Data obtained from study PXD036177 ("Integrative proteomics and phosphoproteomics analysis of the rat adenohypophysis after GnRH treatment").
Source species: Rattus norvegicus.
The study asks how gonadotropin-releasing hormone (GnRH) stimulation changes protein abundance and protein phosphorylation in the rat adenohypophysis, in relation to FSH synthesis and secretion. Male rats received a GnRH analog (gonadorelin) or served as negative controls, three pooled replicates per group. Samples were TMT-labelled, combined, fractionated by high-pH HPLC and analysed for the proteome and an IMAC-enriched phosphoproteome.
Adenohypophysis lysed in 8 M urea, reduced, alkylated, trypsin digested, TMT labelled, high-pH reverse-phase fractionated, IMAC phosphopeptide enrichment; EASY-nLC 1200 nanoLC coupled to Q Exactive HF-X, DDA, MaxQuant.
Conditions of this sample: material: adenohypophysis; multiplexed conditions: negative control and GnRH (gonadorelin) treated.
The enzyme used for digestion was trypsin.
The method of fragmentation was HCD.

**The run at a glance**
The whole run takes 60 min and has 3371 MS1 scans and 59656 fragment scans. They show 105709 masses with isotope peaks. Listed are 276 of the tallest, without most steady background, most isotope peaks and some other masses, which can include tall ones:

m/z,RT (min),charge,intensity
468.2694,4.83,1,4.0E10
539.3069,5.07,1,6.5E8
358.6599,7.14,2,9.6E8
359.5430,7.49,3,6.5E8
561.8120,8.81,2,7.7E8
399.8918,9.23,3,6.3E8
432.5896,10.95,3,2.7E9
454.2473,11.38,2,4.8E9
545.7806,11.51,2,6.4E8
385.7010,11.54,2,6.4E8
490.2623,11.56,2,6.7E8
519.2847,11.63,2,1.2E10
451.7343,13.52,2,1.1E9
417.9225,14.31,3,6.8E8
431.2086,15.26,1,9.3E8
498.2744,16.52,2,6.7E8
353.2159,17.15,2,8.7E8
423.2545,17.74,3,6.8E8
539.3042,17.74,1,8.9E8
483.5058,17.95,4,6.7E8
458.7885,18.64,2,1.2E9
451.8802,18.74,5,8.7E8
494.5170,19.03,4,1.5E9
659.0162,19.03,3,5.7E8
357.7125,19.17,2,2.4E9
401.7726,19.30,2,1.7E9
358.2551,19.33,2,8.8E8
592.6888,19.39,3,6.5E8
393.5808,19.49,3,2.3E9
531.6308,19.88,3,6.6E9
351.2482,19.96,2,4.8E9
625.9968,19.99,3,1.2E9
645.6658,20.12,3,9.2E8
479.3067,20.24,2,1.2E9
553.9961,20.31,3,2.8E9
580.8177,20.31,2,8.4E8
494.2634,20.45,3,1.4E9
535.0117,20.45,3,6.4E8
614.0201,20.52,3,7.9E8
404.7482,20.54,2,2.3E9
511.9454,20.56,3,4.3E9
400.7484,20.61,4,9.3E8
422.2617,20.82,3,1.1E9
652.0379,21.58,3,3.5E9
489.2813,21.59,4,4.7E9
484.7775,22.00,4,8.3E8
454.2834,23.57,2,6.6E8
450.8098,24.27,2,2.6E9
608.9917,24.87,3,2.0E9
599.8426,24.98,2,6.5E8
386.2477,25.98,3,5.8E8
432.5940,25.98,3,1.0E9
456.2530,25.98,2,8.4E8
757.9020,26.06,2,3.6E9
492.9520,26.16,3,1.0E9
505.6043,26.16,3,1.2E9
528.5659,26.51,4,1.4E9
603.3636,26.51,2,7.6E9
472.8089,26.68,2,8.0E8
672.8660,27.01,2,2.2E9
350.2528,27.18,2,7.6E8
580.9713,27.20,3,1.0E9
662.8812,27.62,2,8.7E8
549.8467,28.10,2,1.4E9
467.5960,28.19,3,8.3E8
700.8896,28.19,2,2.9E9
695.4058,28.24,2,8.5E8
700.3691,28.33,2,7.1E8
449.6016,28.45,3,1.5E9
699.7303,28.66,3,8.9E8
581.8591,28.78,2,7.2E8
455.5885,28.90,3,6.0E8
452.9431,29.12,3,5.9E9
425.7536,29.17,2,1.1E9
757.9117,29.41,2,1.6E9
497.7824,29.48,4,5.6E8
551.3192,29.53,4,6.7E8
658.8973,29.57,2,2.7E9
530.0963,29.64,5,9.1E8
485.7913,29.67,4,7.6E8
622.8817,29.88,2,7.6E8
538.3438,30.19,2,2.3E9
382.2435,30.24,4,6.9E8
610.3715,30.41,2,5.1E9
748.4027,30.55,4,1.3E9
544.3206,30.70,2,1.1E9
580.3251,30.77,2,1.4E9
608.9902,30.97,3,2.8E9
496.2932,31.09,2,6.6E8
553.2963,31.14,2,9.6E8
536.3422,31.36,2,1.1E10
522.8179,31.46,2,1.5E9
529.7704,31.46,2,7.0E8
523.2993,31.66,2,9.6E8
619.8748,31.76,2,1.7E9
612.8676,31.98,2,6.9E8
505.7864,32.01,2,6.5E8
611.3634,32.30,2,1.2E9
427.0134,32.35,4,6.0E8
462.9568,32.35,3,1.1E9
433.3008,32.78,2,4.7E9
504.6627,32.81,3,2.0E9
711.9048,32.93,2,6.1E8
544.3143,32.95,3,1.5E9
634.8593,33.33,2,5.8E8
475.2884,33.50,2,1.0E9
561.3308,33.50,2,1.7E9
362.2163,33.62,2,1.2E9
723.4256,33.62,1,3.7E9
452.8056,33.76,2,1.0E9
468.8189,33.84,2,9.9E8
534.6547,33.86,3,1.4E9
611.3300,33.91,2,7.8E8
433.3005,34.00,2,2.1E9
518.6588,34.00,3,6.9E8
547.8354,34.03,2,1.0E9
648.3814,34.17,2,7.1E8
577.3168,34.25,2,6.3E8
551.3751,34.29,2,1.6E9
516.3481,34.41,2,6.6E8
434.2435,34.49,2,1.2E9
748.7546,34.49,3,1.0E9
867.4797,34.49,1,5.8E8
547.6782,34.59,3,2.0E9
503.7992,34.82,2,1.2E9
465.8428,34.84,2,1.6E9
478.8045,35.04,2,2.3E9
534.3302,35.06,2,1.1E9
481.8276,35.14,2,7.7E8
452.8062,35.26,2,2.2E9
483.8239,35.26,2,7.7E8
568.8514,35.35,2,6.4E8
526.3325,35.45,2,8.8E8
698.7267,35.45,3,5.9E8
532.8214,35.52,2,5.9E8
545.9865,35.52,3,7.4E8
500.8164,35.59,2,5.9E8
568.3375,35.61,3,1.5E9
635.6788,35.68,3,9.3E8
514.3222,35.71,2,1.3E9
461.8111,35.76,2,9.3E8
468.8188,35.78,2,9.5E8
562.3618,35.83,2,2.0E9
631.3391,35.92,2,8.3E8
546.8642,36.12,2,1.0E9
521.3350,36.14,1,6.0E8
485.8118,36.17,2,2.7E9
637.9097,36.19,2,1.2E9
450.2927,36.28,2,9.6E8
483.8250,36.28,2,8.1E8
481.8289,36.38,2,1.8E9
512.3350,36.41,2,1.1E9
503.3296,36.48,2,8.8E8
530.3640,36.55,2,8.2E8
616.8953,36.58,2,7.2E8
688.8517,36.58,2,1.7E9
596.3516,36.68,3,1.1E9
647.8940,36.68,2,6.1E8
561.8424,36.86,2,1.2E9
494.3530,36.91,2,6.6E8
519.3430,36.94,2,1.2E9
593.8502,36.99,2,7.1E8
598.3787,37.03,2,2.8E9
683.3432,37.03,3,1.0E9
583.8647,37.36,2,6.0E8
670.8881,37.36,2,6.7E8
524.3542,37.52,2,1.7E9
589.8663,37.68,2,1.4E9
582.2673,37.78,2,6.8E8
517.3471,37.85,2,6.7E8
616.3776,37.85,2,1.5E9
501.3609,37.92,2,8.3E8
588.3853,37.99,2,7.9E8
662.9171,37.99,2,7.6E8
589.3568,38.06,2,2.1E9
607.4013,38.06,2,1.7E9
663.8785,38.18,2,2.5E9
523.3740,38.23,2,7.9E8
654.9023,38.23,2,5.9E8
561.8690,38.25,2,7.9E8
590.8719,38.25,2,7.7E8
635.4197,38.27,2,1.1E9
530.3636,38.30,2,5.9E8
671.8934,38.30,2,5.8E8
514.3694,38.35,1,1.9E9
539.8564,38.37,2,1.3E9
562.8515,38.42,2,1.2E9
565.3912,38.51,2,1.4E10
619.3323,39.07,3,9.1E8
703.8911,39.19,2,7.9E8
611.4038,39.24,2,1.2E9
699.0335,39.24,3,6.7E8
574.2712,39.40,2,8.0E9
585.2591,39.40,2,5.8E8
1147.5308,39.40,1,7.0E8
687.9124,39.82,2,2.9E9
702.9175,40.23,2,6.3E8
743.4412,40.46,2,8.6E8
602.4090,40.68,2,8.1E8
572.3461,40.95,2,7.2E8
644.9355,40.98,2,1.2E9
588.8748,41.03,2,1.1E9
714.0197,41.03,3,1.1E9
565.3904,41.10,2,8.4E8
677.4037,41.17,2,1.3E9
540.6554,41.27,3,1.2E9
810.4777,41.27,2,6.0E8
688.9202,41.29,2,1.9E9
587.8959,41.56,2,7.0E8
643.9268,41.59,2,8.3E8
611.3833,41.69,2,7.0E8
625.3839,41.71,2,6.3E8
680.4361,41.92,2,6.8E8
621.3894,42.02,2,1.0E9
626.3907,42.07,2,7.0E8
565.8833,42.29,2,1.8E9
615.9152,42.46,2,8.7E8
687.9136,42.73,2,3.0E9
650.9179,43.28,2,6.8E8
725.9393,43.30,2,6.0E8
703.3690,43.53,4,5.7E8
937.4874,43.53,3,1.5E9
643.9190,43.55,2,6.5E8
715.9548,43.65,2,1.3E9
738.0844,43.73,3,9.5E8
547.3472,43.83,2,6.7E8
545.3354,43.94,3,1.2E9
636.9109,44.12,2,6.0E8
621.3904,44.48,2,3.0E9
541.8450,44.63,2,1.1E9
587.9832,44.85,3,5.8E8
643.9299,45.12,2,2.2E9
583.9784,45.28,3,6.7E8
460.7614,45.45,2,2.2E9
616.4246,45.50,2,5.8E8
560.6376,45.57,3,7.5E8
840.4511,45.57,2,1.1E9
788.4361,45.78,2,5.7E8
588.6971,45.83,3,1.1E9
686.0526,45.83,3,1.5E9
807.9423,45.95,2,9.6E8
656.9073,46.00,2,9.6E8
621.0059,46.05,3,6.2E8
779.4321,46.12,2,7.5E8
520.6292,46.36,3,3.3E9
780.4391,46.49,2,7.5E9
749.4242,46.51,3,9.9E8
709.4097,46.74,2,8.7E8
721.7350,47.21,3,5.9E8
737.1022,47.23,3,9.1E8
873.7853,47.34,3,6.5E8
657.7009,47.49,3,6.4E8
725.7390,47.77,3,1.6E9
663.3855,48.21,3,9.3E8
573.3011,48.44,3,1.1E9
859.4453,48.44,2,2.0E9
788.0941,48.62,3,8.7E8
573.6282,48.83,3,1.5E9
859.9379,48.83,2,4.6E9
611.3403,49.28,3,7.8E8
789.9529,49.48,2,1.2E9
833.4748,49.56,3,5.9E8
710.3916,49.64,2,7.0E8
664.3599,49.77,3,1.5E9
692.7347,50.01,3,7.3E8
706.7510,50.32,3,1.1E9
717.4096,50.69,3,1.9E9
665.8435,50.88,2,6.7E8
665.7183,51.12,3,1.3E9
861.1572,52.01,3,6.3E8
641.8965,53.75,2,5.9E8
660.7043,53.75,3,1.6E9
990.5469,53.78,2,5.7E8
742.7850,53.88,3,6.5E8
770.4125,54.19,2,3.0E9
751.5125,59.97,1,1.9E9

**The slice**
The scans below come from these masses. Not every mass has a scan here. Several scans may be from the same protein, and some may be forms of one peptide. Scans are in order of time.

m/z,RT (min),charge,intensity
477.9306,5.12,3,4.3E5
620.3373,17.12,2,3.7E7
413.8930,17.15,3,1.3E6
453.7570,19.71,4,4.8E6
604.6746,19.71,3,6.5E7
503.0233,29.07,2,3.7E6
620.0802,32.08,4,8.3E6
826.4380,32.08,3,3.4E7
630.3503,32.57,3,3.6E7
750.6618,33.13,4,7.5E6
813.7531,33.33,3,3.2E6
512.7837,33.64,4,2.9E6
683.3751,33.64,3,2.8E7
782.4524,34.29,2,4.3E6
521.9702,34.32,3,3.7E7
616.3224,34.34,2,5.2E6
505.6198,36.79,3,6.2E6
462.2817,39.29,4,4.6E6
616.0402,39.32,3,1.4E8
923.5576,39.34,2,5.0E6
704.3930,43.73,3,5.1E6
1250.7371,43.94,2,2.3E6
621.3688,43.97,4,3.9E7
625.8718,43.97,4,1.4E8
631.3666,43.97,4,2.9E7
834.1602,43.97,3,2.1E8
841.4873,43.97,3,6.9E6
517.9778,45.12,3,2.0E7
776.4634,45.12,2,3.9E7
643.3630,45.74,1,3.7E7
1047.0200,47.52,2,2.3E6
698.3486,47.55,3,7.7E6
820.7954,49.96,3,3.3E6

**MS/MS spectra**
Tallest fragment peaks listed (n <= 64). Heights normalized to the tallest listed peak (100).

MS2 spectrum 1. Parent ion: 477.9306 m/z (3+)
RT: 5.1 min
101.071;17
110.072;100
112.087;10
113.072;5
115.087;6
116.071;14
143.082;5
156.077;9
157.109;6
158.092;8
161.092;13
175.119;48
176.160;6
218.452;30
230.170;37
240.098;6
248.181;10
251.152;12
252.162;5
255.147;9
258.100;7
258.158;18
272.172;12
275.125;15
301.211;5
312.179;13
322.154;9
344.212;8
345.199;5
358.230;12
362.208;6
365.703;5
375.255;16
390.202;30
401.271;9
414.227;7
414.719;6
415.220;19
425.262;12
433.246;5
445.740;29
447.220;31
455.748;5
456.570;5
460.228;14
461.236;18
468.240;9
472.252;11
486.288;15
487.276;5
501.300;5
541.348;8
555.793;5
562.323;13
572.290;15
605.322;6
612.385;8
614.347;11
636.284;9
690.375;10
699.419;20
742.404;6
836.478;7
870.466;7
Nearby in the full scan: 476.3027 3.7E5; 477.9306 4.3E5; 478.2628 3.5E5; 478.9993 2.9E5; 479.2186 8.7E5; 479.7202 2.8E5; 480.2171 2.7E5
Matched peaks: 175.119 is y(1) | 312.179 is y(2) | 425.262 is y(3) | 562.323 is y(4) | 690.375 is y(5) | 358.230 is b(1) | 486.288 is b(2) | 614.347 is b(3) | 742.404 is b(4) | 870.466 is b(5) | 157.109 is y(1)-H2O | 158.092 is y(1)-NH3 | 472.252 is precursor-NH3 3+ | 101.071 is imm(Q) | 110.072 is imm(H) | 112.087 is imm(R-NH3) | 230.170 is whole tag
Interpretation: (+229.16)-QQQQQHLHR
Confidence: confident
Protein: Family with sequence similarity 120 member C (Fam120c, A0A8I6A052)

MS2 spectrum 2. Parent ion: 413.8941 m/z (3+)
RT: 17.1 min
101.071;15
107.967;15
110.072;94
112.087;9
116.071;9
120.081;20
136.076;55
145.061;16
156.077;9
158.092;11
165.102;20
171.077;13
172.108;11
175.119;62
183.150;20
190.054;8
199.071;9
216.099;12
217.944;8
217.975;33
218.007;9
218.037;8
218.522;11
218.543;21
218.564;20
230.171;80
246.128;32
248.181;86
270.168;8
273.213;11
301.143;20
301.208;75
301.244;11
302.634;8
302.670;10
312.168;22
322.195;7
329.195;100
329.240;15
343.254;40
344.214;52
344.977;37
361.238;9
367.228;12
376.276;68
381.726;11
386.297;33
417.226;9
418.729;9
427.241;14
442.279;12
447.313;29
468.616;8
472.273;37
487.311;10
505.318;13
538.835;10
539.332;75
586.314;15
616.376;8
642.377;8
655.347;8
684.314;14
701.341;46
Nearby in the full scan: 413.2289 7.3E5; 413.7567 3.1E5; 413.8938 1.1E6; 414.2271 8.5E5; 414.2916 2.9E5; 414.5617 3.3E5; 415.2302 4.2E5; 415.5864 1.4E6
Matched peaks: 175.119 is y(1) | 329.195 is y(3) | 165.102 is y(3) 2+ | 442.279 is y(4) | 539.332 is y(5) | 270.168 is y(5) 2+ | 344.214 is b(1) | 472.273 is b(2) | 586.314 is b(3) | 701.341 is b(4) | 158.092 is y(1)-NH3 | 312.168 is y(3)-NH3 | 684.314 is b(4)-NH3 | 101.071 is imm(Q) | 112.087 is imm(R-NH3) | 230.171 is whole tag
Interpretation: (+229.16)-NQNDPLPGR
Confidence: confident
Protein: Cold shock domain-containing protein E1 (Csde1, P18395)

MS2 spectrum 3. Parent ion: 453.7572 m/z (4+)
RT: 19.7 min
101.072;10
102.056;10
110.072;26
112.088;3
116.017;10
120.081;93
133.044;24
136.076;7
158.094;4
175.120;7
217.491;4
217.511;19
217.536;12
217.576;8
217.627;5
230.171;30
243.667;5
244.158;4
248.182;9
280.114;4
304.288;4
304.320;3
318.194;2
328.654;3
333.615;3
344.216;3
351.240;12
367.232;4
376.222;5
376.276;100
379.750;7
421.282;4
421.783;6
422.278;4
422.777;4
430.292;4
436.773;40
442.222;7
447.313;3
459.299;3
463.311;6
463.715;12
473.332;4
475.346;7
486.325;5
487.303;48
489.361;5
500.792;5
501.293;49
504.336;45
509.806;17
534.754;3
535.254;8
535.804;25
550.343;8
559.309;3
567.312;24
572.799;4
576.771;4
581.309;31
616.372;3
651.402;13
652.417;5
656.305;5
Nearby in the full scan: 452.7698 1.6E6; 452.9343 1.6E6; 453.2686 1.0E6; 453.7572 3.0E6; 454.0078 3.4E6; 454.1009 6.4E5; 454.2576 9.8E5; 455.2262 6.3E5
Matched peaks: 376.276 is y(1) | 504.336 is y(2) | 651.402 is y(3) | 344.216 is b(1) | 351.240 is b(2) 2+ | 379.750 is b(3) 2+ | 436.773 is b(4) 2+ | 501.293 is b(5) 2+ | 581.309 is b(6) 2+ | 486.325 is y(2)-H2O | 487.303 is y(2)-NH3 | 244.158 is y(2)-NH3 2+ | 572.799 is b(6)-NH3 2+ | 101.072 is imm(Q) | 102.056 is imm(E) | 120.081 is imm(F) | 133.044 is imm(C(cam)) | 230.171 is whole tag
Interpretation: (+229.16)-NK(+229.16)GNEC(+57.02)FQK(+229.16)
Confidence: confident
Protein: Stress-induced-phosphoprotein 1 (Stip1, O35814)

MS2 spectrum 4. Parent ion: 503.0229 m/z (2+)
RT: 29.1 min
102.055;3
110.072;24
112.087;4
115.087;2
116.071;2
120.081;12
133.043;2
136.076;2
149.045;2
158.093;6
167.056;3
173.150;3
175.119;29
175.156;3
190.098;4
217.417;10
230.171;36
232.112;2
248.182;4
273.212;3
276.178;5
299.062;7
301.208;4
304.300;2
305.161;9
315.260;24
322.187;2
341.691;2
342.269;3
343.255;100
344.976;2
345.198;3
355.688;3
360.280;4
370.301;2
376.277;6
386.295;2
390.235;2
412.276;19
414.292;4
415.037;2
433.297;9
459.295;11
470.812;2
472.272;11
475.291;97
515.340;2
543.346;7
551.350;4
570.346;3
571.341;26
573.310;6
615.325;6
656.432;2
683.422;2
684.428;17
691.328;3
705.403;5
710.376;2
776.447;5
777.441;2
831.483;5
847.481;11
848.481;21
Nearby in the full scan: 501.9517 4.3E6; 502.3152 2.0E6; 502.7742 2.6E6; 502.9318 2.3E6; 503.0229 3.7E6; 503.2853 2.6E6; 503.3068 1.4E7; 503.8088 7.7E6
Matched peaks: nothing assigned
Interpretation: none found

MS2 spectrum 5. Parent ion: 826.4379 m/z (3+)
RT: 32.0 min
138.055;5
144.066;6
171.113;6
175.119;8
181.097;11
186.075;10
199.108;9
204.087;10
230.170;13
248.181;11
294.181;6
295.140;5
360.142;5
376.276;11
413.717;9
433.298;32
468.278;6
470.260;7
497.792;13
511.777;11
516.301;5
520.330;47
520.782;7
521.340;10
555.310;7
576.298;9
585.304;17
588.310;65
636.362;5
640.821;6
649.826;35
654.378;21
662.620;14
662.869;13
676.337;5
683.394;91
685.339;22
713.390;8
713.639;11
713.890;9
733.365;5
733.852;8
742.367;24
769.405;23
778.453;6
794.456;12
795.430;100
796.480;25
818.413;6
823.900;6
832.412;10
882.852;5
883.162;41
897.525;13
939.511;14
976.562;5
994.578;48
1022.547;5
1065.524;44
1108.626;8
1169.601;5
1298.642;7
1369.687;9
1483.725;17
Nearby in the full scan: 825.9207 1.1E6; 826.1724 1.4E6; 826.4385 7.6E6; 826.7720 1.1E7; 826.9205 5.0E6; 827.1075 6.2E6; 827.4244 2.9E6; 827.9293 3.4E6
Matched peaks: 376.276 is y(1) | 433.298 is y(2) | 520.330 is y(3) | 683.394 is y(4) | 796.480 is y(5) | 897.525 is y(6) | 994.578 is y(7) | 497.792 is y(7) 2+ | 1108.626 is y(8) | 468.278 is b(2) | 555.310 is b(3) | 654.378 is b(4) | 769.405 is b(5) | 413.717 is b(6) 2+ | 939.511 is b(7) | 470.260 is b(7) 2+ | 520.782 is b(8) 2+ | 1169.601 is b(9) | 585.304 is b(9) 2+ | 1298.642 is b(10) | 649.826 is b(10) 2+ | 1369.687 is b(11) | 685.339 is b(11) 2+ | 1483.725 is b(12) | 742.367 is b(12) 2+ | 976.562 is y(7)-H2O | 1065.524 is y(18)-NH3 2+ | 636.362 is b(4)-H2O | 1022.547 is b(8)-H2O | 511.777 is b(8)-H2O 2+ | 576.298 is b(9)-H2O 2+ | 640.821 is b(10)-H2O 2+ | 676.337 is b(11)-H2O 2+ | 733.365 is b(12)-H2O 2+ | 733.852 is b(12)-NH3 2+ | 832.412 is b(14)-H2O 2+ | 171.113 is int GI | 181.097 is int PT-H2O | 199.108 is int PT | 360.142 is int TEE | 230.170 is whole tag
Interpretation: (+229.16)-THSVN(+0.98)GITEEANPTIYSGK(+229.16)
Confidence: confident
Protein: Cold shock domain-containing protein E1 (Csde1, P18395)

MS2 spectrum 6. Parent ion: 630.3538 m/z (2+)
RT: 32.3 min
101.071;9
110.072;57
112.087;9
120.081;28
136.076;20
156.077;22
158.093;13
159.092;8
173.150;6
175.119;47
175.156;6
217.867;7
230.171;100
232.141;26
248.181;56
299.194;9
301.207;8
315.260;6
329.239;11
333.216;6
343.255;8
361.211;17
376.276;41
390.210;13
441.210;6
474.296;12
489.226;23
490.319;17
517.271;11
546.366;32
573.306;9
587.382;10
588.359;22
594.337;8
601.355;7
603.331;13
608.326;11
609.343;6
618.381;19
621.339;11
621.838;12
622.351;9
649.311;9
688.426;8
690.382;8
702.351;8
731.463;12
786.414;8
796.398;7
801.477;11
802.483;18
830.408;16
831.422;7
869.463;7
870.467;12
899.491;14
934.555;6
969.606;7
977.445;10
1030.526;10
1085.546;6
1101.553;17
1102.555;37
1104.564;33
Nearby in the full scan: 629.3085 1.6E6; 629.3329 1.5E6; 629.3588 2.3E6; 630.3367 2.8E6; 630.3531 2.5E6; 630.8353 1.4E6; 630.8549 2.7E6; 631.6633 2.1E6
Matched peaks: 175.119 is y(1) | 232.141 is y(2) | 786.414 is y(7) | 899.491 is y(8) | 361.211 is b(1) | 474.296 is b(2) | 587.382 is b(3) | 688.426 is b(4) | 802.483 is b(5) | 158.093 is y(1)-NH3 | 441.210 is y(4)-NH3 | 333.216 is a(1) | 621.339 is precursor-H2O 2+ | 621.838 is precursor-NH3 2+ | 112.087 is imm(R-NH3) | 230.171 is whole tag
Interpretation: (+229.16)-MILTNPEGR
Confidence: confident
Protein: protein-tyrosine-phosphatase (Ptprk, A0ABK0LF19)

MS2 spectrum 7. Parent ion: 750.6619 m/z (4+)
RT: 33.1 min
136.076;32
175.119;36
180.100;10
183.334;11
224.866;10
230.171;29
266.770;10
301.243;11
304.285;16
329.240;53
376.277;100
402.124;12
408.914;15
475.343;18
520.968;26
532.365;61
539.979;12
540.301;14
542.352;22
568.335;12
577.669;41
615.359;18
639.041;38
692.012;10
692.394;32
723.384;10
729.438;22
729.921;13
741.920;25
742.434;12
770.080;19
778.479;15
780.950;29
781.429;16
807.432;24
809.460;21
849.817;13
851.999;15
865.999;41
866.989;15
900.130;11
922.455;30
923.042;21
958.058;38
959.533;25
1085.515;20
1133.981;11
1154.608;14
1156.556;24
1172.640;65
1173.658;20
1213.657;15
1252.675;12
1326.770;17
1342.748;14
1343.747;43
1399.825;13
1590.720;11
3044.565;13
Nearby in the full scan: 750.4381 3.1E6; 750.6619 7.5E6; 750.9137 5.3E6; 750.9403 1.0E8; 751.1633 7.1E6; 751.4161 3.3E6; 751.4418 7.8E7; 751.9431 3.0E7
Matched peaks: 376.277 is y(1) | 475.343 is y(2) | 532.365 is y(3) | 692.394 is y(4) | 807.432 is y(5) | 922.455 is y(6) | 1085.515 is y(7) | 1156.556 is y(8) | 780.950 is b(8) 2+ | 520.968 is b(8) 3+ | 809.460 is b(9) 2+ | 539.979 is b(9) 3+ | 865.999 is b(10) 2+ | 577.669 is b(10) 3+ | 615.359 is b(11) 3+ | 958.058 is b(12) 2+ | 639.041 is b(12) 3+ | 1154.608 is b(15) 2+ | 770.080 is b(15) 3+ | 136.076 is imm(Y) | 230.171 is whole tag
Interpretation: (+229.16)-GK(+229.16)DK(+229.16)EAEDGIIAYDDC(+57.02)GVK(+229.16)
Confidence: confident
Protein: Cold shock domain-containing protein E1 (Csde1, P18395)

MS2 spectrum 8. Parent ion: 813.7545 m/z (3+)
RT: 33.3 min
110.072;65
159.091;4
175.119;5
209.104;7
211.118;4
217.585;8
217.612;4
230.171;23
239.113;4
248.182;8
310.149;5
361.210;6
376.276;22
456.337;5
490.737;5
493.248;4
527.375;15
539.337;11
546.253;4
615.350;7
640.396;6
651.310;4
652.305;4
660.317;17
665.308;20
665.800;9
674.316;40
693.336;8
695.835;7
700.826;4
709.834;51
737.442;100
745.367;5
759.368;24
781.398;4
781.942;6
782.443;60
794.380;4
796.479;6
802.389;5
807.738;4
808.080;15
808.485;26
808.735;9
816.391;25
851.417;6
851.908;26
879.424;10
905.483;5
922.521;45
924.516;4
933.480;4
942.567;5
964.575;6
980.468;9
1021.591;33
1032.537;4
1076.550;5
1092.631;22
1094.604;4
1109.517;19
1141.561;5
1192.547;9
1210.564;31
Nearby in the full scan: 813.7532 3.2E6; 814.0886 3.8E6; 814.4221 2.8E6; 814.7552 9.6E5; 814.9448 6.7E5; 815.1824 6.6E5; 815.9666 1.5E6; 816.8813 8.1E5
Matched peaks: 376.276 is y(1) | 539.337 is y(2) | 737.442 is y(4) | 808.485 is y(5) | 922.521 is y(6) | 1021.591 is y(7) | 1092.631 is y(8) | 615.350 is y(9) 2+ | 361.210 is b(1) | 879.424 is b(6) | 980.468 is b(7) | 1109.517 is b(8) | 1210.564 is b(9) | 674.316 is b(10) 2+ | 709.834 is b(11) 2+ | 759.368 is b(12) 2+ | 816.391 is b(13) 2+ | 851.908 is b(14) 2+ | 1192.547 is b(9)-H2O | 665.308 is b(10)-H2O 2+ | 700.826 is b(11)-H2O 2+ | 808.080 is precursor-NH3 3+ | 209.104 is int HA | 211.118 is int TH-CO | 239.113 is int TH | 310.149 is int THA | 110.072 is imm(H) | 159.091 is imm(W) | 230.171 is whole tag
Interpretation: (+229.16)-MTSGSWTETHAVNAPTYK(+229.16)
Confidence: confident
Protein: protein-tyrosine-phosphatase (Ptprk, A0ABK0LF19)

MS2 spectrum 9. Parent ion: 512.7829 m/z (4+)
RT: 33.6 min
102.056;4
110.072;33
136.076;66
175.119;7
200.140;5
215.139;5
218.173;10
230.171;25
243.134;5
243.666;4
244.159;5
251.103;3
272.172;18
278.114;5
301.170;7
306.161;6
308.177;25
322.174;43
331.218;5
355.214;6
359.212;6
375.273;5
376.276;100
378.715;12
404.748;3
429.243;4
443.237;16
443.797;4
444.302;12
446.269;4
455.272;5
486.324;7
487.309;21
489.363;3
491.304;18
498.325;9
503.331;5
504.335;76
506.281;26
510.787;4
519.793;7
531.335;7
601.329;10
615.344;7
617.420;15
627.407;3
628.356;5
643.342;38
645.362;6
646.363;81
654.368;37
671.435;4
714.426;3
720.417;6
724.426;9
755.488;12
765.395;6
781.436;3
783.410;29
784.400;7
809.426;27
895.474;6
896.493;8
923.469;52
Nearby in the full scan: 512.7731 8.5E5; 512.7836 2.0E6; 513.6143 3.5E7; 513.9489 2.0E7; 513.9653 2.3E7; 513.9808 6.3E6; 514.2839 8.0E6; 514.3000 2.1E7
Matched peaks: 376.276 is y(1) | 489.363 is y(2) | 331.218 is b(1) | 355.214 is b(5) 2+ | 404.748 is b(6) 2+ | 455.272 is b(7) 2+ | 519.793 is b(8) 2+ | 601.329 is b(9) 2+ | 446.269 is b(7)-H2O 2+ | 510.787 is b(8)-H2O 2+ | 102.056 is imm(E) | 110.072 is imm(H) | 136.076 is imm(Y) | 230.171 is whole tag
Interpretation: (+229.16)-TAGLHVTEYEDNLK(+229.16)
Confidence: confident
Protein: Electron transfer flavoprotein-ubiquinone oxidoreductase, mitochondrial (Etfdh, Q6UPE1)
Likely also present: (+229.16)-EFHLEYDK(+229.16), 3+, precursor 513.61. Ions: 491.304 is y(2) | 506.281 is b(2) | 643.342 is b(3) | 654.368 is y(3) | 783.410 is y(4) | 896.493 is y(5)

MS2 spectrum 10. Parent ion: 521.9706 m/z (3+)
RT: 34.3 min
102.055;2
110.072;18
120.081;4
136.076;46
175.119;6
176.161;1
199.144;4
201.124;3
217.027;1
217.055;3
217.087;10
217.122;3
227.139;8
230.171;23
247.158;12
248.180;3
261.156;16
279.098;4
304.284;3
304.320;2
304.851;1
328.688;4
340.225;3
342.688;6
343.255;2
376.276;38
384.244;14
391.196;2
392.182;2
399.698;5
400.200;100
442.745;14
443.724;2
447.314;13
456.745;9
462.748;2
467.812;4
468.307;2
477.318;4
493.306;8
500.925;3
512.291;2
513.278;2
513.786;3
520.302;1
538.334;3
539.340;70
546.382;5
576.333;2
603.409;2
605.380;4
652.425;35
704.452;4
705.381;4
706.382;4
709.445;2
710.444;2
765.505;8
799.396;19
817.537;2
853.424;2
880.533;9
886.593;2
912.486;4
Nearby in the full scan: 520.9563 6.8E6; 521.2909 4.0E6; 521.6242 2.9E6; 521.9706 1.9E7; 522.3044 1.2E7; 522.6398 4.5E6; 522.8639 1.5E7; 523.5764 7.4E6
Matched peaks: 376.276 is y(1) | 539.340 is y(2) | 652.425 is y(3) | 765.505 is y(4) | 880.533 is y(5) | 384.244 is b(2) | 261.156 is b(3) 2+ | 342.688 is b(4) 2+ | 799.396 is b(5) | 400.200 is b(5) 2+ | 912.486 is b(6) | 456.745 is b(6) 2+ | 513.278 is b(7) 2+ | 513.786 is y(6)-NH3 2+ | 391.196 is b(5)-H2O 2+ | 493.306 is a(3) | 279.098 is int YD | 392.182 is int YDI | 110.072 is imm(H) | 136.076 is imm(Y) | 230.171 is whole tag
Interpretation: (+229.16)-PGHYDILYK(+229.16)
Confidence: confident
Protein: Ubiquitin thioesterase OTUB1 (Otub1, B2RYG6)

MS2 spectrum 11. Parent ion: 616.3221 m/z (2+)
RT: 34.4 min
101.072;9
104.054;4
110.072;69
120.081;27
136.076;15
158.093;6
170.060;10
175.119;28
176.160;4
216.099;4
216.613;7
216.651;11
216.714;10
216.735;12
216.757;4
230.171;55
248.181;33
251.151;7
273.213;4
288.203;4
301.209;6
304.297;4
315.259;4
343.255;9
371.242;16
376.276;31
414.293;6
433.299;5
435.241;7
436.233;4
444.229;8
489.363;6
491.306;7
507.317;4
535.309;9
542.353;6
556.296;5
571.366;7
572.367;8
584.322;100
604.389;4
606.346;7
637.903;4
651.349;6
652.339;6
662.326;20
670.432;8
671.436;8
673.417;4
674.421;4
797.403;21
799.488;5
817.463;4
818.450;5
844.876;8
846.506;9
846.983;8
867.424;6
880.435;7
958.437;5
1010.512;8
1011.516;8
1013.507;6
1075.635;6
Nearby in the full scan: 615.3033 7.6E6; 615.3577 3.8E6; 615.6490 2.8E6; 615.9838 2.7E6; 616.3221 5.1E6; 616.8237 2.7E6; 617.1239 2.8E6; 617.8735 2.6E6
Matched peaks: 175.119 is y(1) | 288.203 is y(2) | 435.241 is y(3) | 301.209 is b(1) | 535.309 is b(3) | 797.403 is b(5) | 158.093 is y(1)-NH3 | 371.242 is y(3)-CH4SO | 273.213 is a(1) | 507.317 is a(3) | 584.322 is precursor-CH4SO 2+ | 104.054 is imm(M) | 120.081 is imm(F) | 136.076 is imm(Y) | 230.171 is whole tag
Interpretation: (+229.16)-AAYFDM(+15.99)IR
Confidence: confident
Protein: protein-tyrosine-phosphatase (Ptprk, A0ABK0LF19)

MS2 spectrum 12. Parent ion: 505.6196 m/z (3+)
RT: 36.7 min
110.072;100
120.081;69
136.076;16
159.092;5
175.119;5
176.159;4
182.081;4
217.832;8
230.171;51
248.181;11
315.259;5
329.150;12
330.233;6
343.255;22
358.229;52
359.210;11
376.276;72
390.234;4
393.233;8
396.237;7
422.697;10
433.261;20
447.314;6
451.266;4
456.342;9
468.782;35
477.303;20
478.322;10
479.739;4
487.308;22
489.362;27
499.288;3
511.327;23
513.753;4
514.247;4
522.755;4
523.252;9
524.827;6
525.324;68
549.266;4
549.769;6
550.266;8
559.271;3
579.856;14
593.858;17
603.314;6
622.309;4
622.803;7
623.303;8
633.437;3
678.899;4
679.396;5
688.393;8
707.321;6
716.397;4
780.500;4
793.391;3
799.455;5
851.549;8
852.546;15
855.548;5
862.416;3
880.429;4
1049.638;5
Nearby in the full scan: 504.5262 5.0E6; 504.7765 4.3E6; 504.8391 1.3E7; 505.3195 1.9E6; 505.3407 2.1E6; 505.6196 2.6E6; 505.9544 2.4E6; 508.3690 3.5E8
Matched peaks: 182.081 is y(1) | 329.150 is y(2) | 393.233 is b(1) | 433.261 is b(3) 2+ | 468.782 is b(4) 2+ | 1049.638 is b(5) | 525.324 is b(5) 2+ | 593.858 is b(6) 2+ | 110.072 is imm(H) | 120.081 is imm(F) | 136.076 is imm(Y) | 230.171 is whole tag
Interpretation: (+229.16)-YK(+229.16)DAIHFY
Confidence: probable
Protein: Stress-induced-phosphoprotein 1 (Stip1, O35814)

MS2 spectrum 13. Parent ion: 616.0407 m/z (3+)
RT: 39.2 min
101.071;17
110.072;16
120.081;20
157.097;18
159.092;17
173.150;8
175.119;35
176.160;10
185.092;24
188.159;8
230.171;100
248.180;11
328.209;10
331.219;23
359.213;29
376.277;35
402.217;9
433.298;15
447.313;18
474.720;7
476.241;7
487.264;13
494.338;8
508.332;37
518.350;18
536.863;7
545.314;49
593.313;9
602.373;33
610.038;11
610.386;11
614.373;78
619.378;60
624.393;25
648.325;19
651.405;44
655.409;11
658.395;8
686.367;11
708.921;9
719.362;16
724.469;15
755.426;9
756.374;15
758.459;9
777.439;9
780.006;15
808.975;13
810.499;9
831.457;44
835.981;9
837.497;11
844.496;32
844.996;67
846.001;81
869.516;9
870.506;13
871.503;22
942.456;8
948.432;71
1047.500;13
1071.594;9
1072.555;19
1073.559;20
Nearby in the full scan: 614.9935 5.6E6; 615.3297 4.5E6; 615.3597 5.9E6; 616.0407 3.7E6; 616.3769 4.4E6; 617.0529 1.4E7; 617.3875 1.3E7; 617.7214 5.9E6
Matched peaks: 376.277 is y(1) | 433.298 is y(2) | 619.378 is y(3) | 831.457 is y(5) | 651.405 is y(7) 2+ | 708.921 is y(8) 2+ | 758.459 is y(9) 2+ | 331.219 is b(1) | 545.314 is b(3) | 658.395 is b(4) | 508.332 is b(5) 2+ | 614.373 is b(7) 2+ | 610.038 is precursor-H2O 3+ | 159.092 is imm(W) | 230.171 is whole tag
Interpretation: (+229.16)-TVDLK(+229.16)PDWGK(+229.16)
Confidence: confident
Protein: Stress-induced-phosphoprotein 1 (Stip1, O35814)

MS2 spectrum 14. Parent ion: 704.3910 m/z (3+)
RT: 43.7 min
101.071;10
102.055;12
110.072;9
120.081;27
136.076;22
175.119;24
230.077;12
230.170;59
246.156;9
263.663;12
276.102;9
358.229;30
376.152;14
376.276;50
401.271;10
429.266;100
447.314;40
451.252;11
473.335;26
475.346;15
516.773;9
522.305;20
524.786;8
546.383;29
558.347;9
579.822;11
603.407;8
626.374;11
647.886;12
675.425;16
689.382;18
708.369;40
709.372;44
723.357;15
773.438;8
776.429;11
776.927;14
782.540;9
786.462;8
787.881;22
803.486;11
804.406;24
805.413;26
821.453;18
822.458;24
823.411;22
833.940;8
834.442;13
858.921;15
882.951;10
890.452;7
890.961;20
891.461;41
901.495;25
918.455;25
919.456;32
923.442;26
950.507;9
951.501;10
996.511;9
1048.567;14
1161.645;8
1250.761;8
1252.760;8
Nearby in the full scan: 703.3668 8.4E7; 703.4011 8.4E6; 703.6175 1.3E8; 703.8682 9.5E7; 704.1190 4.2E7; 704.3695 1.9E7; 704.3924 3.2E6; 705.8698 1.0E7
Matched peaks: 376.276 is y(1) | 447.314 is y(2) | 546.383 is y(3) | 675.425 is y(4) | 803.486 is y(5) | 558.347 is b(3) | 773.438 is b(5) | 901.495 is b(6) | 1048.567 is b(7) | 1161.645 is b(8) | 786.462 is y(5)-NH3 | 101.071 is imm(Q) | 102.055 is imm(E) | 120.081 is imm(F) | 230.170 is whole tag
Interpretation: (+229.16)-NLTTNQFLM(+15.99)QEVAK(+229.16)
Confidence: confident
Protein: Family with sequence similarity 120 member C (Fam120c, A0A8I6A052)
Likely also present: (+229.16)-QAPYDNLNDK(+229.16)DQELGEYLAR, 4+, precursor 703.37. Ions: 175.119 is y(1) | 246.156 is y(2) | 429.266 is b(2) | 522.305 is y(4) | 689.382 is b(4) | 708.369 is y(6) | 804.406 is b(5) | 821.453 is y(7) | 918.455 is b(6)

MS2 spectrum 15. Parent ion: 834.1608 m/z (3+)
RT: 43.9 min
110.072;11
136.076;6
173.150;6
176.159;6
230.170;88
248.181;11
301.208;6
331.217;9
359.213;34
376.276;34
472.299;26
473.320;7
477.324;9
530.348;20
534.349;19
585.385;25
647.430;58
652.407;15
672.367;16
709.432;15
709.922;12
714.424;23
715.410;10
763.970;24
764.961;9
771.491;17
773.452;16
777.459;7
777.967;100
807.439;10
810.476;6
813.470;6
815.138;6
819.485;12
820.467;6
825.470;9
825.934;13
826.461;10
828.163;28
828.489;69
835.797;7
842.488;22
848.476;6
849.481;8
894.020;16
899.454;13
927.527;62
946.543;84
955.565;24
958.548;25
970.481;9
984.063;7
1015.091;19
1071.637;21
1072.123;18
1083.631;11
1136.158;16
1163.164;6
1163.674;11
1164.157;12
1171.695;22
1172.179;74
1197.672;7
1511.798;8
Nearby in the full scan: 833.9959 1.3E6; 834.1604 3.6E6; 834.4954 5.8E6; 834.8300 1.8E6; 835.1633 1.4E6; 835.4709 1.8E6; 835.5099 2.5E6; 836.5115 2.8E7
Matched peaks: 376.276 is y(1) | 477.324 is y(2) | 534.349 is y(3) | 647.430 is y(4) | 849.481 is y(6) | 946.543 is y(7) | 652.407 is y(8) 2+ | 709.432 is y(9) 2+ | 773.452 is y(10) 2+ | 894.020 is y(12) 2+ | 958.548 is y(13) 2+ | 1015.091 is y(14) 2+ | 1071.637 is y(15) 2+ | 359.213 is b(1) | 472.299 is b(2) | 585.385 is b(3) | 714.424 is b(4) | 842.488 is b(5) | 955.565 is b(6) | 1083.631 is b(7) | 1197.672 is b(8) | 777.967 is b(9) 2+ | 927.527 is b(12) 2+ | 984.063 is b(13) 2+ | 825.470 is b(5)-NH3 | 331.217 is a(1) | 828.163 is precursor-H2O 3+ | 828.489 is precursor-NH3 3+ | 230.170 is whole tag
Interpretation: (+229.16)-ELIEQLQNK(+229.16)PSDLGTK(+229.16)
Confidence: confident
Protein: Stress-induced-phosphoprotein 1 (Stip1, O35814)

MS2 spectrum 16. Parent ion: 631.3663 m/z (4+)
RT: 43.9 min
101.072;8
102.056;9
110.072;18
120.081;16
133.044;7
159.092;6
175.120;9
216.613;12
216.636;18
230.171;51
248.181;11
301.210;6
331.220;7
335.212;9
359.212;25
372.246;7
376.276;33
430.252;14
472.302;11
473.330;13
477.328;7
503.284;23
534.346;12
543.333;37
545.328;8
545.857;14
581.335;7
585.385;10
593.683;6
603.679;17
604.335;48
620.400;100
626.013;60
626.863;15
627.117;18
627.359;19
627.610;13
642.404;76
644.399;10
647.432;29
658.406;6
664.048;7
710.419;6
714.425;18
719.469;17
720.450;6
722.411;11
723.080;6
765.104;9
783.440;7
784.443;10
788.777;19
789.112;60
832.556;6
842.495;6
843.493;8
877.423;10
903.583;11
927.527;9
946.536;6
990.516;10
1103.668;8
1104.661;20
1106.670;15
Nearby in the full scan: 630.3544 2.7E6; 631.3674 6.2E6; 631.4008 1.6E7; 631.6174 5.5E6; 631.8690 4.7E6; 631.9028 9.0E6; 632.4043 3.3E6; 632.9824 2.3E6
Relative to scan 15, the neutral mass is about 21.98 Da heavier. Recurring here: scan 15's b(2), b(3), b(4), b(5), y(1), y(2), y(3) and y(4).
Matched peaks: 376.276 is y(1) | 477.328 is y(2) | 534.346 is y(3) | 647.432 is y(4) | 784.443 is y(5) | 603.679 is y(12) 3+ | 359.212 is b(1) | 472.302 is b(2) | 585.385 is b(3) | 714.425 is b(4) | 842.495 is b(5) | 331.220 is a(1) | 626.863 is precursor-H2O 4+ | 627.117 is precursor-NH3 4+ | 101.072 is imm(Q) | 102.056 is imm(E) | 230.171 is whole tag
Interpretation: (+229.16)-ELIEQLQNK(+229.16)PSDLGTK(+229.16) with a sodium ion in place of a proton (+21.982 Da); the site is not settled
Confidence: probable
Protein: Stress-induced-phosphoprotein 1 (Stip1, O35814)

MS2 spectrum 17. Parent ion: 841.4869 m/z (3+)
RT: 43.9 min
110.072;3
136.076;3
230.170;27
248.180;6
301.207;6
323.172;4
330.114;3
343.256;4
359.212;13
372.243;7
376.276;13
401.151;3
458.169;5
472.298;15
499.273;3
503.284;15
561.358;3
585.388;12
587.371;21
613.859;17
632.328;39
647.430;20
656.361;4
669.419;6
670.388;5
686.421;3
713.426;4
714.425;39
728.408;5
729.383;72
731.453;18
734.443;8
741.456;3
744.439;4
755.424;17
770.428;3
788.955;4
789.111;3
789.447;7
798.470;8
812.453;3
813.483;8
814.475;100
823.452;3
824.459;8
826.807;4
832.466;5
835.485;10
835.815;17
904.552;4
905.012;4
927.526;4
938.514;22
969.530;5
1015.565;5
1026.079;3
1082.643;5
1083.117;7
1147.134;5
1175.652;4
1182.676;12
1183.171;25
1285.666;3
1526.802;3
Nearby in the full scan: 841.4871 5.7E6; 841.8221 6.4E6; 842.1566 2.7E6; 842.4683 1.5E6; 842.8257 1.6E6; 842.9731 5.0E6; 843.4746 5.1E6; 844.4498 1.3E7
Matched peaks: 376.276 is y(1) | 647.430 is y(4) | 905.012 is y(12) 2+ | 969.530 is y(13) 2+ | 1026.079 is y(14) 2+ | 359.212 is b(1) | 472.298 is b(2) | 585.388 is b(3) | 714.425 is b(4) | 938.514 is b(12) 2+ | 832.466 is y(11)-NH3 2+ | 835.485 is precursor-H2O 3+ | 835.815 is precursor-NH3 3+ | 230.170 is whole tag
Interpretation: (+229.16)-ELIEQLQNK(+229.16)PSDLGTK(+229.16) plus a sodium ion in place of a proton (+21.982 Da), site not determined
Confidence: possible
Protein: Stress-induced-phosphoprotein 1 (Stip1, O35814), if the peptide is right

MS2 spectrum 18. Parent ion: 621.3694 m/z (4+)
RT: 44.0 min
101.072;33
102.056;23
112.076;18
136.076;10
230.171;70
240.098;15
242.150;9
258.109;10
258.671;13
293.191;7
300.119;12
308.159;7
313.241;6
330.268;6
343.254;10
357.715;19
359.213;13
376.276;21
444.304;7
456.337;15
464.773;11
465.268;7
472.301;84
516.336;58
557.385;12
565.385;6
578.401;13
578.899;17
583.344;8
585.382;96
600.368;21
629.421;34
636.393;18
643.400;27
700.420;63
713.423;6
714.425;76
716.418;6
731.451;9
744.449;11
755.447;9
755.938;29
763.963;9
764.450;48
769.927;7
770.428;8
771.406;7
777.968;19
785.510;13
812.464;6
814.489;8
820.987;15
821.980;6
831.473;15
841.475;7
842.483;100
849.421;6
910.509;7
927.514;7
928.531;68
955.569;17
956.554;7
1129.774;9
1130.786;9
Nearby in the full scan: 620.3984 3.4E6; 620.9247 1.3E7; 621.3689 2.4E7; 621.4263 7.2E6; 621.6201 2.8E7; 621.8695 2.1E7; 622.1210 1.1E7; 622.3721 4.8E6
Relative to scan 15, this peptide measures about 18.01 Da lighter. Shared peaks include that scan's b(2), b(3), b(4), b(5), b(6), b(9) 2+, b(12) 2+ and y(1). Moved by the same mass, divided by the ion's charge: scan 15's y(3) to 516.336, y(4) to 629.421, y(6) to 831.473, y(7) to 928.531, y(8) 2+ to 643.400.
Matched peaks: 376.276 is y(1) | 516.336 is y(3) | 258.671 is y(3) 2+ | 629.421 is y(4) | 744.449 is y(5) | 831.473 is y(6) | 928.531 is y(7) | 464.773 is y(7) 2+ | 643.400 is y(8) 2+ | 700.420 is y(9) 2+ | 764.450 is y(10) 2+ | 820.987 is y(11) 2+ | 359.213 is b(1) | 472.301 is b(2) | 585.382 is b(3) | 714.425 is b(4) | 842.483 is b(5) | 955.569 is b(6) | 777.968 is b(9) 2+ | 927.514 is b(12) 2+ | 755.447 is y(10)-H2O 2+ | 755.938 is y(10)-NH3 2+ | 444.304 is a(2) | 557.385 is a(3) | 814.489 is a(5) | 240.098 is int EQ-H2O | 242.150 is int QL | 258.109 is int EQ | 300.119 is int PSD | 600.368 is int QNK(+229.16) | 101.072 is imm(Q) | 102.056 is imm(E) | 230.171 is whole tag
Interpretation: (+229.16)-ELIEQLQNK(+229.16)PSDLGT(-18.01)K(+229.16)
Confidence: probable
Protein: Stress-induced-phosphoprotein 1 (Stip1, O35814)

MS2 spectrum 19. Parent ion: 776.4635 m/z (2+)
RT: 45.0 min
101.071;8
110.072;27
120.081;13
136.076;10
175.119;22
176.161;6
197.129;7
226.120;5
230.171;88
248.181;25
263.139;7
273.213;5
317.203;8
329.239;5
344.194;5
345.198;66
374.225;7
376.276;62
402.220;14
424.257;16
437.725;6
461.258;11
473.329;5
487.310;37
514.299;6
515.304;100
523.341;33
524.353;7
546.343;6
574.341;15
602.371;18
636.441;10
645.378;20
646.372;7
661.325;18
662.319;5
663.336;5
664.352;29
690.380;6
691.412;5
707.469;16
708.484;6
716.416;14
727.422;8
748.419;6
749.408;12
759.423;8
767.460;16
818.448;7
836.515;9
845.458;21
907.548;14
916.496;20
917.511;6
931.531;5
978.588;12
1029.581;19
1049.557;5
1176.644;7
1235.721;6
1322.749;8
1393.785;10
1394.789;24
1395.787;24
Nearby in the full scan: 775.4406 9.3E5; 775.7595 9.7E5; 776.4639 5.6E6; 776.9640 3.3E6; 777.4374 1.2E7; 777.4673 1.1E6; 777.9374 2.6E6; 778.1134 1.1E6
Matched peaks: 376.276 is y(1) | 523.341 is y(2) | 707.469 is y(4) | 836.515 is y(5) | 907.548 is y(6) | 978.588 is y(7) | 546.343 is y(8) 2+ | 1235.721 is y(10) | 317.203 is b(1) | 374.225 is b(2) | 461.258 is b(3) | 574.341 is b(4) | 645.378 is b(5) | 716.416 is b(6) | 845.458 is b(7) | 916.496 is b(8) | 1029.581 is b(9) | 1176.644 is b(10) | 767.460 is precursor-H2O 2+ | 120.081 is imm(F) | 230.171 is whole tag
Interpretation: (+229.16)-SGSLAAEAIFK(+229.16)
Confidence: confident
Protein: Electron transfer flavoprotein-ubiquinone oxidoreductase, mitochondrial (Etfdh, Q6UPE1)

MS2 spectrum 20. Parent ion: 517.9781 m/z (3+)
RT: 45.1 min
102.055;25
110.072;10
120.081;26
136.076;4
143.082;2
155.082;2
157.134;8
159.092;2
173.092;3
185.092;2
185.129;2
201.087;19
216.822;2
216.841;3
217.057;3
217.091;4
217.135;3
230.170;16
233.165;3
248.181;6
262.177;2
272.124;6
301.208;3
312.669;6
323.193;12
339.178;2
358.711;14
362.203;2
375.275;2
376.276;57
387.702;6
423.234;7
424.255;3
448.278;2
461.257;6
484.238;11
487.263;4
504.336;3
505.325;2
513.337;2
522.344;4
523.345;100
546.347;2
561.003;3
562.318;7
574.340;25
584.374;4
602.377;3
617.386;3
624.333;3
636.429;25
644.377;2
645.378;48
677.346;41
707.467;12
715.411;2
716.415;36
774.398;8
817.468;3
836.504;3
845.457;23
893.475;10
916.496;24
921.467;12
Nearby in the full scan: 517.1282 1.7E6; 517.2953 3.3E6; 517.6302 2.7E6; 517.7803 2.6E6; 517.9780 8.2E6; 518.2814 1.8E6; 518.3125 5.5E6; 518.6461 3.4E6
The same neutral mass as scan 19, in a different charge state and at about the same time. The peaks in common include scan 19's b(5), b(6), b(7), b(8), y(1), y(2), y(4) and y(5).
Matched peaks: 376.276 is y(1) | 523.345 is y(2) | 262.177 is y(2) 2+ | 636.429 is y(3) | 707.467 is y(4) | 836.504 is y(5) | 461.257 is b(3) | 574.340 is b(4) | 645.378 is b(5) | 716.415 is b(6) | 845.457 is b(7) | 916.496 is b(8) | 546.347 is a(4) | 617.386 is a(5) | 817.468 is a(7) | 143.082 is int AA | 157.134 is int LA-CO | 173.092 is int AE-CO | 185.129 is int LA | 201.087 is int AE | 272.124 is int AAE | 102.055 is imm(E) | 120.081 is imm(F) | 230.170 is whole tag
Interpretation: (+229.16)-SGSLAAEAIFK(+229.16)
Confidence: confident
Protein: Electron transfer flavoprotein-ubiquinone oxidoreductase, mitochondrial (Etfdh, Q6UPE1)

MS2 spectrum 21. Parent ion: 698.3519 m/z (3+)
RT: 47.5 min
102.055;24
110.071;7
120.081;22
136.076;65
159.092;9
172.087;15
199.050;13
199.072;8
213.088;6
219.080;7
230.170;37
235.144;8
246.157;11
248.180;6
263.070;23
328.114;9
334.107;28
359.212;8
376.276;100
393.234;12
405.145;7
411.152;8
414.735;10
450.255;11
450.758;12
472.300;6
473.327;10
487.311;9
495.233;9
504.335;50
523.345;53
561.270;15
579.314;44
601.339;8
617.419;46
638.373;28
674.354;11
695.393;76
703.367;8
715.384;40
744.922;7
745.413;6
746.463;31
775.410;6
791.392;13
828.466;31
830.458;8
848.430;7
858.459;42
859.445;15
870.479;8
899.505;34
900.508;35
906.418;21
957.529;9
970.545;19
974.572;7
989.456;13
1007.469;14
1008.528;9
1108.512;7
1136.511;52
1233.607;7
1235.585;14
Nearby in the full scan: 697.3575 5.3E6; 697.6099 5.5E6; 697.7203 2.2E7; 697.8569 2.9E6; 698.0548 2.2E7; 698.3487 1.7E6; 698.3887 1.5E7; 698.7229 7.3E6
Matched peaks: 376.276 is y(1) | 523.345 is y(2) | 638.373 is y(3) | 695.393 is y(4) | 858.459 is y(5) | 957.529 is y(6) | 393.234 is b(1) | 579.314 is b(2) | 791.392 is b(4) | 906.418 is b(5) | 1007.469 is b(6) | 1136.511 is b(7) | 1235.585 is b(8) | 989.456 is b(6)-H2O | 1108.512 is a(7) | 213.088 is int PD | 328.114 is int PDD | 102.055 is imm(E) | 120.081 is imm(F) | 136.076 is imm(Y) | 159.092 is imm(W) | 230.170 is whole tag
Interpretation: (+229.16)-YWPDDTEVYGDFK(+229.16)
Confidence: confident
Protein: protein-tyrosine-phosphatase (Ptprk, A0ABK0LF19)
Likely also present: (+229.16)-ELENLAAM(+15.99)DLELQK(+229.16), 3+, precursor 697.72. Ions: 472.300 is b(2) | 504.335 is y(2) | 601.339 is b(3) | 617.419 is y(3) | 715.384 is b(4) | 746.463 is y(4) | 828.466 is b(5) | 899.505 is b(6) | 970.545 is b(7) | 974.572 is y(6)

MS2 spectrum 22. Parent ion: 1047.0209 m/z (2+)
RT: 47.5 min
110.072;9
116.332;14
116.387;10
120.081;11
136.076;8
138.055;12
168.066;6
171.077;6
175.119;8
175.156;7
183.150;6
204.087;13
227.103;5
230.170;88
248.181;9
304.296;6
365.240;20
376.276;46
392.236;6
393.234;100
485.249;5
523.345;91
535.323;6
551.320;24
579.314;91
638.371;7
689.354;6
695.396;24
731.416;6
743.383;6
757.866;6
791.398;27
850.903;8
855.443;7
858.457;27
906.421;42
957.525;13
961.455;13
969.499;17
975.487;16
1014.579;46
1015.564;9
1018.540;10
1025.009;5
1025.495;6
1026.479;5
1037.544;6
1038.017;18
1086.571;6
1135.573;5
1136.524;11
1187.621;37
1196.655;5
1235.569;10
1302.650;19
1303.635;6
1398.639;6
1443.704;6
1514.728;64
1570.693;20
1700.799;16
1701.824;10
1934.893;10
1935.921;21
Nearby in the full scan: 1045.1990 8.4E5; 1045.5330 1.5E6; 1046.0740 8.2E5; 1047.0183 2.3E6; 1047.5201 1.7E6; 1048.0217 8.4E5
Same neutral mass as scan 21, in a different charge state and at about the same time. The peaks in common include that scan's b(7), b(8), y(1), y(2), y(3), y(4), y(5) and y(6).
Matched peaks: 376.276 is y(1) | 523.345 is y(2) | 638.371 is y(3) | 695.396 is y(4) | 858.457 is y(5) | 957.525 is y(6) | 1086.571 is y(7) | 1187.621 is y(8) | 1302.650 is y(9) | 1514.728 is y(11) | 757.866 is y(11) 2+ | 1700.799 is y(12) | 850.903 is y(12) 2+ | 393.234 is b(1) | 579.314 is b(2) | 791.398 is b(4) | 906.421 is b(5) | 1136.524 is b(7) | 1235.569 is b(8) | 1398.639 is b(9) | 1570.693 is b(11) | 365.240 is a(1) | 551.320 is a(2) | 1038.017 is precursor-H2O 2+ | 120.081 is imm(F) | 136.076 is imm(Y) | 230.170 is whole tag
Interpretation: (+229.16)-YWPDDTEVYGDFK(+229.16)
Confidence: confident
Protein: protein-tyrosine-phosphatase (Ptprk, A0ABK0LF19)

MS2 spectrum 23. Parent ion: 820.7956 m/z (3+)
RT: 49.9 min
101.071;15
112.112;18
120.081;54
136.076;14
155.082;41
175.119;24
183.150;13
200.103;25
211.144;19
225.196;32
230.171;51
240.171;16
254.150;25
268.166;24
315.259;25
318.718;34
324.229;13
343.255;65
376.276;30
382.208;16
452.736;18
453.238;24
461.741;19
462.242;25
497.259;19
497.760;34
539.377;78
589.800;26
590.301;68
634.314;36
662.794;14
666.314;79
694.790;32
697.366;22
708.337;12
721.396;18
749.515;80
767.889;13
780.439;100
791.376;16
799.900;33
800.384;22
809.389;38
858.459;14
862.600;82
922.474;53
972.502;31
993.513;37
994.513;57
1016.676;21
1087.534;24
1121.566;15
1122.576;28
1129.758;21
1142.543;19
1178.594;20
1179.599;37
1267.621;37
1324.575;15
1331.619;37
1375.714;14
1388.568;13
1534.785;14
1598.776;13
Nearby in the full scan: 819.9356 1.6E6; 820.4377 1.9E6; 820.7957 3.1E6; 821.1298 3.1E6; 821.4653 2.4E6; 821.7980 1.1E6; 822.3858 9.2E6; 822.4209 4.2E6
Matched peaks: 175.119 is y(1) | 721.396 is y(6) | 858.459 is y(7) | 972.502 is y(8) | 1087.534 is y(9) | 1331.619 is y(11) | 666.314 is y(11) 2+ | 1598.776 is y(14) | 799.900 is y(14) 2+ | 343.255 is b(1) | 539.377 is b(3) | 749.515 is b(5) | 862.600 is b(6) | 1016.676 is b(8) | 1129.758 is b(9) | 1267.621 is y(11)-CH4SO | 634.314 is y(11)-CH4SO 2+ | 1534.785 is y(14)-CH4SO | 767.889 is y(14)-CH4SO 2+ | 791.376 is y(14)-NH3 2+ | 315.259 is a(1) | 268.166 is int LPG | 324.229 is int PIL | 136.076 is imm(Y) | 230.171 is whole tag
Interpretation: (+229.16)-IPVPILPGLPM(+15.99)N(+0.98)NHGNYIVR
Confidence: likely
Other contenders: (+229.16)-IPVPILPGLP(+15.99)MN(+0.98)NHGNYIVR (unlikely)
Protein: Electron transfer flavoprotein-ubiquinone oxidoreductase, mitochondrial (Etfdh, Q6UPE1)

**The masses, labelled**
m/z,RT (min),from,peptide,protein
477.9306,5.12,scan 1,(+229.16)-QQQQQHLHR,Fam120c
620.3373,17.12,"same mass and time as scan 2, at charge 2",(+229.16)-NQNDPLPGR,Csde1
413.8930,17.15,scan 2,(+229.16)-NQNDPLPGR,Csde1
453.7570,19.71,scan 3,(+229.16)-NK(+229.16)GNEC(+57.02)FQK(+229.16),Stip1
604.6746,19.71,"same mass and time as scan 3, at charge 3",(+229.16)-NK(+229.16)GNEC(+57.02)FQK(+229.16),Stip1
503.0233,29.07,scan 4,unassigned,-
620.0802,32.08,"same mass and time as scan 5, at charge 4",(+229.16)-THSVN(+0.98)GITEEANPTIYSGK(+229.16),Csde1
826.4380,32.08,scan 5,(+229.16)-THSVN(+0.98)GITEEANPTIYSGK(+229.16),Csde1
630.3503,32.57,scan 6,(+229.16)-MILTNPEGR,Ptprk
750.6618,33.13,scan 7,(+229.16)-GK(+229.16)DK(+229.16)EAEDGIIAYDDC(+57.02)GVK(+229.16),Csde1
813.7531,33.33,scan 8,(+229.16)-MTSGSWTETHAVNAPTYK(+229.16),Ptprk
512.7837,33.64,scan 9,(+229.16)-TAGLHVTEYEDNLK(+229.16),Etfdh
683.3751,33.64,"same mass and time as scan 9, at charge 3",(+229.16)-TAGLHVTEYEDNLK(+229.16),Etfdh
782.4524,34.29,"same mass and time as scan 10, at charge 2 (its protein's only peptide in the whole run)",(+229.16)-PGHYDILYK(+229.16),Otub1 (rests on one peptide)
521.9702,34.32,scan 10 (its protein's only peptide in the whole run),(+229.16)-PGHYDILYK(+229.16),Otub1 (rests on one peptide)
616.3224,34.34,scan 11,(+229.16)-AAYFDM(+15.99)IR,Ptprk
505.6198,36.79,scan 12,(+229.16)-YK(+229.16)DAIHFY,Stip1
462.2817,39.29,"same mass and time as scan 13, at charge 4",(+229.16)-TVDLK(+229.16)PDWGK(+229.16),Stip1
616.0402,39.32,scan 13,(+229.16)-TVDLK(+229.16)PDWGK(+229.16),Stip1
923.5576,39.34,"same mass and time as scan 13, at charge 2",(+229.16)-TVDLK(+229.16)PDWGK(+229.16),Stip1
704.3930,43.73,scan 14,(+229.16)-NLTTNQFLM(+15.99)QEVAK(+229.16),Fam120c
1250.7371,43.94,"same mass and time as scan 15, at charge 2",(+229.16)-ELIEQLQNK(+229.16)PSDLGTK(+229.16),Stip1
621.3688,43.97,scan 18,(+229.16)-ELIEQLQNK(+229.16)PSDLGT(-18.01)K(+229.16),Stip1
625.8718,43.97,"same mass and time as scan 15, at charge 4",(+229.16)-ELIEQLQNK(+229.16)PSDLGTK(+229.16),Stip1
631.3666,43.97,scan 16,(+229.16)-ELIEQLQNK(+229.16)PSDLGTK(+229.16) with a sodium ion in place of a proton (+21.982 Da); the site is not settled,Stip1
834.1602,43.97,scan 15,(+229.16)-ELIEQLQNK(+229.16)PSDLGTK(+229.16),Stip1
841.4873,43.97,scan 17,"(+229.16)-ELIEQLQNK(+229.16)PSDLGTK(+229.16) and a sodium ion in place of a proton (+21.982 Da), position not fixed by the fragments (only a guess)","Stip1, if the peptide is right"
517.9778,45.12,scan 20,(+229.16)-SGSLAAEAIFK(+229.16),Etfdh
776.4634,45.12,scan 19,(+229.16)-SGSLAAEAIFK(+229.16),Etfdh
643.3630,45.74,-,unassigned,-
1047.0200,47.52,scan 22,(+229.16)-YWPDDTEVYGDFK(+229.16),Ptprk
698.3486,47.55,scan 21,(+229.16)-YWPDDTEVYGDFK(+229.16),Ptprk
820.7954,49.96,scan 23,(+229.16)-IPVPILPGLPM(+15.99)N(+0.98)NHGNYIVR (site uncertain),Etfdh

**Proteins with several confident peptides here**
- Scans 1 and 14: 2 peptides of Family with sequence similarity 120 member C (Fam120c, A0A8I6A052). These scans cover residues 172-180 and 420-433 of its 1229 residues.
- Scans 2, 5 and 7: 3 peptides of Cold shock domain-containing protein E1 (Csde1, P18395). These scans cover residues 278-286, 449-467 and 582-600 of its 798 residues.
- Scans 3, 12, 13, 15, 16 and 18: 4 peptides of Stress-induced-phosphoprotein 1 (Stip1, O35814). These scans cover residues 64-73, 154-169, 316-323 and 365-373 of its 543 residues. Scan 17 may belong here too.
- Scans 6, 8, 11, 21 and 22: 4 peptides of protein-tyrosine-phosphatase (Ptprk, A0ABK0LF19). These scans cover residues 331-348, 466-474, 1044-1056 and 1202-1209 of its 1485 residues.
- Scans 9, 19, 20 and 23: 3 peptides of Electron transfer flavoprotein-ubiquinone oxidoreductase, mitochondrial (Etfdh, Q6UPE1). These scans cover residues 155-174, 405-415 and 426-439 of its 616 residues.